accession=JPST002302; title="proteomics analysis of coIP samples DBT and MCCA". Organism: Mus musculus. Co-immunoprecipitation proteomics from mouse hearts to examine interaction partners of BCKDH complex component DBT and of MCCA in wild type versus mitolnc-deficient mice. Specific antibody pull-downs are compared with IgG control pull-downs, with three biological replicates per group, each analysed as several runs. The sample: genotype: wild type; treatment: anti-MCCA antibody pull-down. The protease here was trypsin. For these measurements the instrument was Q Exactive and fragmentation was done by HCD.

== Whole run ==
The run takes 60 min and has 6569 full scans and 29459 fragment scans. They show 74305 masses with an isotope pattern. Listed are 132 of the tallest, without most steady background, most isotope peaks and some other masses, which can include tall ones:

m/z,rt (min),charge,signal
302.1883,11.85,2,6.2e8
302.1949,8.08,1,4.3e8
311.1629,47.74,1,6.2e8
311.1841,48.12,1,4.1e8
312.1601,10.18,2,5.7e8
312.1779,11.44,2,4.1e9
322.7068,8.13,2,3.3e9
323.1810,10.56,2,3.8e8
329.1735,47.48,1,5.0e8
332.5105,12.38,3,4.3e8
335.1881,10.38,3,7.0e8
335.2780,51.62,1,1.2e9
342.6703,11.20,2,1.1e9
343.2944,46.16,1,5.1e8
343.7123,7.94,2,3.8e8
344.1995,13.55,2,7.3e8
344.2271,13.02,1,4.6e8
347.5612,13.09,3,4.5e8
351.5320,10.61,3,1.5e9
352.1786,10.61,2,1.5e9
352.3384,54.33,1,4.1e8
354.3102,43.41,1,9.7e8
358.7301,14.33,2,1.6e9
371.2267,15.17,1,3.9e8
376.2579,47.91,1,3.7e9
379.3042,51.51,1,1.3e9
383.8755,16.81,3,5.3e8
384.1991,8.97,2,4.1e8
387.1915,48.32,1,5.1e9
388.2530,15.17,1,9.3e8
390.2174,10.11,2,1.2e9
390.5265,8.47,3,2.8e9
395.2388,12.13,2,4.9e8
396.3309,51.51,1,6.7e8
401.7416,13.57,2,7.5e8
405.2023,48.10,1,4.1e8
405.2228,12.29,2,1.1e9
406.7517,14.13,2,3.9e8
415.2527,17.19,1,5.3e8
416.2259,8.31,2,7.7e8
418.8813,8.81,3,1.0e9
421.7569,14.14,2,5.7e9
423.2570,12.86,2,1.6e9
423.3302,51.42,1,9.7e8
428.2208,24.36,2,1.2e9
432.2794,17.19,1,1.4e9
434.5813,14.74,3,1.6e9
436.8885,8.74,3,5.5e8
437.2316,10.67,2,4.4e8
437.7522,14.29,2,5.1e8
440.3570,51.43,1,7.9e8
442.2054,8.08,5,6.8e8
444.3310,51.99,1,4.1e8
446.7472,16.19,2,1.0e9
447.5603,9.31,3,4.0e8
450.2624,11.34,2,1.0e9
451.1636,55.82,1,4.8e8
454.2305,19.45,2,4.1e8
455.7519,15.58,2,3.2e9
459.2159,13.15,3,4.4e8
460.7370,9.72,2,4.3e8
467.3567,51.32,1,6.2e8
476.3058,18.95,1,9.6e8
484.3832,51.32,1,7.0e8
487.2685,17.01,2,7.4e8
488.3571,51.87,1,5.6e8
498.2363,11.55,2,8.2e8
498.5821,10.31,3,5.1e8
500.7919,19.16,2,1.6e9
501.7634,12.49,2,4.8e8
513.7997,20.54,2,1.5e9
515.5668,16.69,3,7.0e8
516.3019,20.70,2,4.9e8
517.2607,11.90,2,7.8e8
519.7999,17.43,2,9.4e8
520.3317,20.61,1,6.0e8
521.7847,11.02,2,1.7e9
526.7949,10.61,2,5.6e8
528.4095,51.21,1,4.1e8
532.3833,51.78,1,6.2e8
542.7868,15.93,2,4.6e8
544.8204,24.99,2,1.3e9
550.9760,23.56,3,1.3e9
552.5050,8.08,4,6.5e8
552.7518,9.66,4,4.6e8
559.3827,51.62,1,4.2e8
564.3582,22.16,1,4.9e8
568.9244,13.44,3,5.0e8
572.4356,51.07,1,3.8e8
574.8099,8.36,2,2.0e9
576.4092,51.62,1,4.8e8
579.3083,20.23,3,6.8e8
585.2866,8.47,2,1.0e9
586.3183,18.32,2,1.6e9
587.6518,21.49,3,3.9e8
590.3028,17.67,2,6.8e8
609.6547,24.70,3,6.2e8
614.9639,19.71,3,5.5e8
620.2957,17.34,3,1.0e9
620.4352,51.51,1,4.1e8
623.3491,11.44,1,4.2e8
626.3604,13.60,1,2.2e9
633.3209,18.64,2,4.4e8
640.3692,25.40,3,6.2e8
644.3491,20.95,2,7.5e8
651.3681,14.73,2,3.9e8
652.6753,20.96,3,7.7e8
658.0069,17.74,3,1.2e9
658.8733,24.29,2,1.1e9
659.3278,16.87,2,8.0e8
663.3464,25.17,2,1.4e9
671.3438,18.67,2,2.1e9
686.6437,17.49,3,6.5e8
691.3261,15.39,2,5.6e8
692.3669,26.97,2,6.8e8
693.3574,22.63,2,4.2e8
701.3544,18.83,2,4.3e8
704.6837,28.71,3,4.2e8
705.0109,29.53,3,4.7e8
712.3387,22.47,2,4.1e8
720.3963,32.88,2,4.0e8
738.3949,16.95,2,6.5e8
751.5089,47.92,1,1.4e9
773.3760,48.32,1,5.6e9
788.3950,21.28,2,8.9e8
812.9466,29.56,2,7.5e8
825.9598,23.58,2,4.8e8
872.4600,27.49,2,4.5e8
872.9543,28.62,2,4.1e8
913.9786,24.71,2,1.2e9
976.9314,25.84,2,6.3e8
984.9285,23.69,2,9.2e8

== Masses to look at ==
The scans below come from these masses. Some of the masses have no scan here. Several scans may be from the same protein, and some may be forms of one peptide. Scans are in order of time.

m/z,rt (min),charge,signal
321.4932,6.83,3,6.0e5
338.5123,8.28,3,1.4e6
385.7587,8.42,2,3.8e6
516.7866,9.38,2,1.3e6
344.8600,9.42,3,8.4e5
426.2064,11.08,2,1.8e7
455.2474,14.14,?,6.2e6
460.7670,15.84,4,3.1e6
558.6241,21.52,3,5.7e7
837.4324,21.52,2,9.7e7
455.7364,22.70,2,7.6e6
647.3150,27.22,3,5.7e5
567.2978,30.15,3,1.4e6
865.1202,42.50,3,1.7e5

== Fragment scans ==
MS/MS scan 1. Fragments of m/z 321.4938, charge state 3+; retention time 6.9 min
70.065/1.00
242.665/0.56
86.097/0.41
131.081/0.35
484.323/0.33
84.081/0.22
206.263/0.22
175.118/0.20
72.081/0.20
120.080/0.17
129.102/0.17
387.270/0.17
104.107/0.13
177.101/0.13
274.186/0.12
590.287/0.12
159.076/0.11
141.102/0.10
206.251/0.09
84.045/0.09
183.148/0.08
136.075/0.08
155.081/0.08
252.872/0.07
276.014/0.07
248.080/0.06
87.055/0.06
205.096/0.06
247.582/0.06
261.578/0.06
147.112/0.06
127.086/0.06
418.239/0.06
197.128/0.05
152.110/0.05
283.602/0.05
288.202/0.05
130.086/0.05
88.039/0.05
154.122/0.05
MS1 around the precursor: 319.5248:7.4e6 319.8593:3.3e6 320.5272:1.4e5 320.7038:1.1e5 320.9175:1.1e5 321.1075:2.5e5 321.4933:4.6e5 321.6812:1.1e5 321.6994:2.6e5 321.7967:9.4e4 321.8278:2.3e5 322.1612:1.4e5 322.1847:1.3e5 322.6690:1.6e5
Annotated peaks: 147.112: y1, 152.110: y2++, 418.239: y3, 590.287: y5, 129.102: y1-H2O, 130.086: y1-NH3, 141.102: a2, 70.065: P immonium, 84.081: K-NH3 immonium, 88.039: D immonium, 120.080: F immonium
Candidates:
#1 APGFGDN(deam)RK (very low, 30%)
#2 APGFGDNR(cit)K (very low, 25%)
From: 60 kDa heat shock protein, mitochondrial (Hspd1, P63038), if the peptide is right

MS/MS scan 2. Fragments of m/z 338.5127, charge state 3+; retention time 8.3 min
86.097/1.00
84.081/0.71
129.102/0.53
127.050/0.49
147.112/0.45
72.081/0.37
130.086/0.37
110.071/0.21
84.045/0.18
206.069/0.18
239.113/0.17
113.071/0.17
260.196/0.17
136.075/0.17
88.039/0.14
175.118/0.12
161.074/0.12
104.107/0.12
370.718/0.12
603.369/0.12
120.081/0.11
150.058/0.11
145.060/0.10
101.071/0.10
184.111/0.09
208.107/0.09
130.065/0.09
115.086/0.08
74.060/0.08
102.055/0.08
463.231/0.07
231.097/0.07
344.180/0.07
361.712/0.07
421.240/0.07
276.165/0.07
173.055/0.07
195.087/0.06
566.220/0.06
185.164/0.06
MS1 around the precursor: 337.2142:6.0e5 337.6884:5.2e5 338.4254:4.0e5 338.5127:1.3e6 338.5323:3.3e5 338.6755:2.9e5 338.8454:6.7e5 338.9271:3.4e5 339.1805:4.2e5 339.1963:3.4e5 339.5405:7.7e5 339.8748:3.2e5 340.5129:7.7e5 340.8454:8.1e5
Annotated peaks: 147.112: y1, 74.060: y1++, 260.196: y2, 603.369: y5, 370.718: y6++, 421.240: y7++, 173.055: b2, 129.102: y1-H2O, 130.086: y1-NH3, 361.712: y6-H2O++, 145.060: a2, 344.180: TEI internal, 84.045: E-H2O immonium, 84.081: K-NH3 immonium, 86.097: L/I immonium, 102.055: E immonium, 110.071: H immonium
Candidates:
#1 GN(deam)THTEILK (high, 98%)
From: Alpha-1-antiproteinase (SERPINA1, P34955, Bos taurus), a common contaminant

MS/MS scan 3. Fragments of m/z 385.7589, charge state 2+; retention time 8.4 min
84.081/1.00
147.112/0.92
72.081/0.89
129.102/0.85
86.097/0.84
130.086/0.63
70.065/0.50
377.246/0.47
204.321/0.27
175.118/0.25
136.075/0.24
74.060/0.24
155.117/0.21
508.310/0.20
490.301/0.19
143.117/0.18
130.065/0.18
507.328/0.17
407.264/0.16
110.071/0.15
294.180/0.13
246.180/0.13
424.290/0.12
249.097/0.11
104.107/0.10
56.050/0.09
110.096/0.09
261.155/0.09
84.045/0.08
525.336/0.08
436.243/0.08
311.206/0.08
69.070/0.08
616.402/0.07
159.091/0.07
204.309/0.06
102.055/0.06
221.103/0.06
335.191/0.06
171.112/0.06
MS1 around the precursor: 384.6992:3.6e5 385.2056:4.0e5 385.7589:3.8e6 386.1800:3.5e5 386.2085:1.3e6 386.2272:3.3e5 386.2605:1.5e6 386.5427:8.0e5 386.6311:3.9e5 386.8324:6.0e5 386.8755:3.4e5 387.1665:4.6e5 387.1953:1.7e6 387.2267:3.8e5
Annotated peaks: 147.112: y1, 246.180: y2, 616.402: y6, 155.117: b1, 311.206: b3, 424.290: b4, 525.336: b5, 129.102: y1-H2O, 130.086: y1-NH3, 294.180: b3-NH3, 407.264: b4-NH3, 507.328: b5-H2O, 508.310: b5-NH3, 377.246: precursor-NH3++, 72.081: V immonium, 74.060: T immonium, 84.081: K-NH3 immonium, 86.097: L/I immonium
Candidates:
#1 (+26)-KGVITVK (fairly high, 90%)
From: 60 kDa heat shock protein, mitochondrial (Hspd1, P63038)

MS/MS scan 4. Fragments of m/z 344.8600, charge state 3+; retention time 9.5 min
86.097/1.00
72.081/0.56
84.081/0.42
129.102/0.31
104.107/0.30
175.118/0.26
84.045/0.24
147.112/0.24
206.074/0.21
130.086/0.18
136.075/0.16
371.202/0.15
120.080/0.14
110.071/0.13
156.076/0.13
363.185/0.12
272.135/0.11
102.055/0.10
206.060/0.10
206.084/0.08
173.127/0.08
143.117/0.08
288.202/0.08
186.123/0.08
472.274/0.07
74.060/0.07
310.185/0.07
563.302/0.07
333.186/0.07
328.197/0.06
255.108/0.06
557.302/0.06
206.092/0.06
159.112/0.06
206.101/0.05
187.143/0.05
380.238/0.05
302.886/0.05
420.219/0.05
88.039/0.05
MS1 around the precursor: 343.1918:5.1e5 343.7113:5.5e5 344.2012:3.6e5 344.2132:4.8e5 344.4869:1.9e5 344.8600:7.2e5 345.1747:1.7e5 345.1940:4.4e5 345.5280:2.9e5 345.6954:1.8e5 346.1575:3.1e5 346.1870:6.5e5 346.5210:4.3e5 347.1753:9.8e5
Annotated peaks: 147.112: y1, 74.060: y1++, 363.185: y3, 563.302: y5, 272.135: b2, 371.202: b3, 557.302: b5, 129.102: y1-H2O, 130.086: y1-NH3, 255.108: b2-NH3, 88.039: a1, 72.081: V immonium, 84.045: E-H2O immonium, 84.081: K-NH3 immonium, 86.097: L/I immonium, 102.055: E immonium
Candidates:
#1 DRVVSLSEK (high, 99%)
From: Calsequestrin-2 (Casq2, O09161)

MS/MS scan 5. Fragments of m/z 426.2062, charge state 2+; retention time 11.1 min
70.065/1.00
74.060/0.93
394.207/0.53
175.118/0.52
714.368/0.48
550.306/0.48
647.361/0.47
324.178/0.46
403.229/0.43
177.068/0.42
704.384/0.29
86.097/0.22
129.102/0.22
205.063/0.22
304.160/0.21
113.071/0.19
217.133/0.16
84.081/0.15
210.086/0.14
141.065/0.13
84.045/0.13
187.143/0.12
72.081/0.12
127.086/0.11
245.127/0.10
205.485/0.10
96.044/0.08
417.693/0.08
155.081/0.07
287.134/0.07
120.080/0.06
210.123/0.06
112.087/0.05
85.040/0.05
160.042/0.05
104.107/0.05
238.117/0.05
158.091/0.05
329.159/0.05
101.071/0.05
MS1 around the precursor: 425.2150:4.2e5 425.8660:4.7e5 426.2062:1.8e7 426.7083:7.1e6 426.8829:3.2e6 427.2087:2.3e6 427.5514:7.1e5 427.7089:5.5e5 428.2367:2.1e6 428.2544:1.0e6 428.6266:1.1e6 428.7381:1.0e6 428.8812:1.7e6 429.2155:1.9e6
Annotated peaks: 175.118: y1, 304.160: y2, 403.229: y3, 324.178: y5++, 205.063: b2, 158.091: y1-NH3, 287.134: y2-NH3, 141.065: b2-CH4SO, 238.117: b3-CH4SO, 177.068: a2, 394.207: precursor-CH4SO++, 417.693: precursor-NH3++, 127.086: GP-CO internal, 155.081: GP internal, 217.133: PF-CO internal, 245.127: PF internal, 70.065: P immonium, 72.081: V immonium, 84.045: E-H2O immonium, 112.087: R-NH3 immonium, 120.080: F immonium
Candidates:
#1 M(ox)GPFVER (high, 99%)
From: EH domain-containing protein 2 (Ehd2, Q8BH64)

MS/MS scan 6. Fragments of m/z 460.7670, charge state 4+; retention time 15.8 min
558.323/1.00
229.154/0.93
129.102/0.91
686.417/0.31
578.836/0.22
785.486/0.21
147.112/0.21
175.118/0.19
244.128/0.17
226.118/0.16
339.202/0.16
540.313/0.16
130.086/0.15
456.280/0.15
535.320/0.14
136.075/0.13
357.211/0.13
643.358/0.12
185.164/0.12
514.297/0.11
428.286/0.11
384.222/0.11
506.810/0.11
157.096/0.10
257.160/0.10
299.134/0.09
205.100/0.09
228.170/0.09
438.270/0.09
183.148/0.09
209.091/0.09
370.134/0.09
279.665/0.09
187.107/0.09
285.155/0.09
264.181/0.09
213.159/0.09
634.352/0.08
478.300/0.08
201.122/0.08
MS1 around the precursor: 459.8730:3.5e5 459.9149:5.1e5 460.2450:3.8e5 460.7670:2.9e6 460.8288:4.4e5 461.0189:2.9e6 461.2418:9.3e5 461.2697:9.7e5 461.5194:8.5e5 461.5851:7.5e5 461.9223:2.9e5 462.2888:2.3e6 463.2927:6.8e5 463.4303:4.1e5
Annotated peaks: 147.112: y1, 558.323: y6, 279.665: y6++, 686.417: y7, 785.486: y8, 478.300: y10++, 506.810: y11++, 535.320: y12++, 578.836: y13++, 643.358: y14++, 357.211: b3, 456.280: b4, 129.102: y1-H2O, 130.086: y1-NH3, 540.313: y6-H2O, 634.352: y14-H2O++, 339.202: b3-H2O, 438.270: b4-H2O, 201.122: a2, 428.286: a4, 185.164: LV-CO internal, 213.159: LV internal, 228.170: VK internal, 285.155: GGGL internal, 299.134: PGGS internal
Candidates:
#1 EVKVVESGGGLVKPGGSLK (medium, 75%)

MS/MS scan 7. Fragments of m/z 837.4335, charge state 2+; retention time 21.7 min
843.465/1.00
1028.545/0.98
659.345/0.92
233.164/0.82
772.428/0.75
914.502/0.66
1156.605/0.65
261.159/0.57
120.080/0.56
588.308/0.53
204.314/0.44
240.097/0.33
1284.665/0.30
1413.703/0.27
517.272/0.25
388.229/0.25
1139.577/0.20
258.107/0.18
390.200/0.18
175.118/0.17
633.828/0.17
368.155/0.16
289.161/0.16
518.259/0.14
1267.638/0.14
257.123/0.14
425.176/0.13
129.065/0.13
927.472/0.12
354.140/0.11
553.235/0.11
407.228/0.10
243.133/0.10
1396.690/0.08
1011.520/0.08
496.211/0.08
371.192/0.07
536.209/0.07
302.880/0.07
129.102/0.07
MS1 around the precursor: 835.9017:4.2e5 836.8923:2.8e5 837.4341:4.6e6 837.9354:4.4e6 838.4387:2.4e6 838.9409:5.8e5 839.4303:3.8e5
Annotated peaks: 175.118: y1, 289.161: y2, 388.229: y3, 517.272: y4, 588.308: y5, 659.345: y6, 772.428: y7, 843.465: y8, 914.502: y9, 1028.545: y10, 1156.605: y11, 1284.665: y12, 1413.703: y13, 261.159: b2, 390.200: b3, 518.259: b4, 1011.520: y10-NH3, 1267.638: y12-NH3, 633.828: y12-H2O++, 1139.577: b11-H2O, 233.164: a2, 240.097: EQ-H2O internal, 243.133: LE internal, 257.123: QQ internal, 258.107: EQ internal, 371.192: LEQ internal, 120.080: F immonium
Candidates:
#1 FLEQQNAALAAEVNR (high, 99%)
From: Desmin (Des, P31001)

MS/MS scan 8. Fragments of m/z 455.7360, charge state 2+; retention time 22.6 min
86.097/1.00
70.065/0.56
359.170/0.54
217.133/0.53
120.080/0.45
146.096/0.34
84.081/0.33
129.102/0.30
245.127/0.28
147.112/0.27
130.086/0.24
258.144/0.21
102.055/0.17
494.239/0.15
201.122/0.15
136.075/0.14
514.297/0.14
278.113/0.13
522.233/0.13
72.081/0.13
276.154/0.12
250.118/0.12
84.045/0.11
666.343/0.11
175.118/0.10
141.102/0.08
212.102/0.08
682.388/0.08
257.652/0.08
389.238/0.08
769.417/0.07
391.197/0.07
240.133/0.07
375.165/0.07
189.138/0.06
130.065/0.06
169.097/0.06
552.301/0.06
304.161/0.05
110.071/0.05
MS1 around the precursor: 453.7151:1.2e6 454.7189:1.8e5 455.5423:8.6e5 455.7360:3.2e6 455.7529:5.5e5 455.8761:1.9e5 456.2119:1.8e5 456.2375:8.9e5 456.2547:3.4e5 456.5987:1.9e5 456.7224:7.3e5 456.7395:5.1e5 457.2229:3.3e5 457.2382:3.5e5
Annotated peaks: 147.112: y1, 276.154: y2, 389.238: y3, 552.301: y4, 666.343: y5, 245.127: b2, 359.170: b3, 522.233: b4, 129.102: y1-H2O, 130.086: y1-NH3, 258.144: y2-H2O, 146.096: a1, 217.133: a2, 494.239: a4, 250.118: NY-CO internal, 278.113: NY internal, 391.197: NYI internal, 84.045: E-H2O immonium, 84.081: K-NH3 immonium, 86.097: L/I immonium, 102.055: E immonium, 120.080: F immonium, 136.075: Y immonium
Candidates:
#1 (+26)-FANYIEK (fairly high, 90%)
From: Desmin (Des, P31001)

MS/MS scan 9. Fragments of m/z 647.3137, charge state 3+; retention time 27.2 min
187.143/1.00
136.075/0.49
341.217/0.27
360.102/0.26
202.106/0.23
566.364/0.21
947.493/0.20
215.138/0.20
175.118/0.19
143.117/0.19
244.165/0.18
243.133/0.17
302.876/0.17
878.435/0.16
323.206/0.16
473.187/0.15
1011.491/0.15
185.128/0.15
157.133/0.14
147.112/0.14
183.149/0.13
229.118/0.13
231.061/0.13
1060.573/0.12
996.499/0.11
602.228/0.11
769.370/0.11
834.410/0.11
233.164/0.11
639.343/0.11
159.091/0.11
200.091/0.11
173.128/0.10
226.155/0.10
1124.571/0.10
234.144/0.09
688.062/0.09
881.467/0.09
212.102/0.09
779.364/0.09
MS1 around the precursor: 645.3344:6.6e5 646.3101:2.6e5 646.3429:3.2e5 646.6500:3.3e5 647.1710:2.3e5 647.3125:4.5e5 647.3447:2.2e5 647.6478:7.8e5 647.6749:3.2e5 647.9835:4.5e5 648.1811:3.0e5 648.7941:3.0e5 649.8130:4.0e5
Annotated peaks: 175.118: y1, 769.370: y6, 1011.491: y8, 1124.571: y9, 215.138: b2, 834.410: y7-CH4SO, 947.493: y8-CH4SO, 1060.573: y9-CH4SO, 187.143: a2, 360.102: N(deam)DE internal, 473.187: LN(deam)DE internal
Candidates:
#1 TLN(deam)DELEIIEGM(ox)KFDR (medium, 70%)
From: 60 kDa heat shock protein, mitochondrial (Hspd1, P63038), if the peptide is right

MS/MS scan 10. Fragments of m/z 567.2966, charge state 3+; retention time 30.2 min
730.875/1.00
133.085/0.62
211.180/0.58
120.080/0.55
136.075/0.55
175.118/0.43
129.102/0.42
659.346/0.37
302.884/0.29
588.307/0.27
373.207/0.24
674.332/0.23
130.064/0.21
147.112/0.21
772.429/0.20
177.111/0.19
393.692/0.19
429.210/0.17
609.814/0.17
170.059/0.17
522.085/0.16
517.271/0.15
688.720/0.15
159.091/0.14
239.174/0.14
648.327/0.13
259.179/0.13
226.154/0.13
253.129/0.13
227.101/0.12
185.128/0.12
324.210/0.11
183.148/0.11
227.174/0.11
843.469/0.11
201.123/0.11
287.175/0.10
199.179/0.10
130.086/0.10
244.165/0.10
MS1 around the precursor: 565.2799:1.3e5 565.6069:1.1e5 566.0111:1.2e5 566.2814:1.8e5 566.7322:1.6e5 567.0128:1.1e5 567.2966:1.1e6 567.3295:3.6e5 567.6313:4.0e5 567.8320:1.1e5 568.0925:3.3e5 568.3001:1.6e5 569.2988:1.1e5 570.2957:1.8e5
Against scan 7, this peptide measures about 26.02 Da heavier. The peaks in common include that scan's y1, y4, y5, y6, y7 and y8. Shifted by that mass: that scan's b2 to 287.175.
Annotated peaks: 175.118: y1, 517.271: y4, 588.307: y5, 659.346: y6, 772.429: y7, 843.469: y8, 287.175: b2, 259.179: a2, 120.080: F immonium
Candidates:
#1 (+26)-FLEQQNAALAAEVNR (medium, 75%)
From: Desmin (Des, P31001), if the peptide is right

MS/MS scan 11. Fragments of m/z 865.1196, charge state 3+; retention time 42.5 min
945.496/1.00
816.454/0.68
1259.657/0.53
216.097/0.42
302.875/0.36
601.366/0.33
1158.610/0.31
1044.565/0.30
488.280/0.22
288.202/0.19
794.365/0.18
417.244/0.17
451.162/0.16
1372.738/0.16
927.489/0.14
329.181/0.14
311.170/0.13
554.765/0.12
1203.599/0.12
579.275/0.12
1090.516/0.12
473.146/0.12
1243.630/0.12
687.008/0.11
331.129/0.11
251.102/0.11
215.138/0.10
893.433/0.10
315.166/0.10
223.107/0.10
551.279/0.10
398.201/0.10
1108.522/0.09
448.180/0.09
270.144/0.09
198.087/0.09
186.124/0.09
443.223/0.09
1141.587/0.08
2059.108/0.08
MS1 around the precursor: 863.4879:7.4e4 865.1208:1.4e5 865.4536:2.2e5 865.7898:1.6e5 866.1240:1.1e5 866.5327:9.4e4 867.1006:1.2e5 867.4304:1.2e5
Annotated peaks: 288.202: y2, 417.244: y3, 488.280: y4, 601.366: y5, 816.454: y7, 945.496: y8, 1044.565: y9, 1158.610: y10, 1259.657: y11, 1372.738: y12, 251.102: b2, 579.275: b5, 794.365: b7, 893.433: b8, 1108.522: b10, 927.489: y8-H2O, 1141.587: y10-NH3, 448.180: b4-H2O, 1090.516: b10-H2O, 1203.599: b11-H2O, 223.107: a2, 551.279: a5, 198.087: SQ-H2O internal, 215.138: IT internal, 216.097: SQ internal, 311.170: SQL-H2O internal, 315.166: SQV internal, 329.181: SQL internal, 443.223: SQVQ internal
Candidates:
#1 YSSQLSQVQSLITNVESQLAEIR (high, 99%)

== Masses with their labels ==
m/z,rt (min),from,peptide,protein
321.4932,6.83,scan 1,APGFGDN(deam)RK (only a guess),"Hspd1, if the peptide is right"
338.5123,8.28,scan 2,GN(deam)THTEILK,"SERPINA1 of Bos taurus, a contaminant"
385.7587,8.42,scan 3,(+26)-KGVITVK,Hspd1
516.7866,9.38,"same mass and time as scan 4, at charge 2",DRVVSLSEK,Casq2
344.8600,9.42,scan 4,DRVVSLSEK,Casq2
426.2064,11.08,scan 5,M(ox)GPFVER,Ehd2
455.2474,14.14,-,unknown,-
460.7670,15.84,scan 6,EVKVVESGGGLVKPGGSLK (uncertain),-
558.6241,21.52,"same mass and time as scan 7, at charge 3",FLEQQNAALAAEVNR,Des
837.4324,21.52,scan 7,FLEQQNAALAAEVNR,Des
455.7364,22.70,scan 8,(+26)-FANYIEK,Des
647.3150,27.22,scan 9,TLN(deam)DELEIIEGM(ox)KFDR (uncertain),"Hspd1, if the peptide is right"
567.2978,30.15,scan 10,(+26)-FLEQQNAALAAEVNR (uncertain),"Des, if the peptide is right"
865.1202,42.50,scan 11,YSSQLSQVQSLITNVESQLAEIR,-

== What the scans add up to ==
- Scans 7 and 8: 2 peptides of Desmin (Des, P31001). These scans cover residues 118-124 and 127-141 of its 469 residues. Scan 10 may belong here too.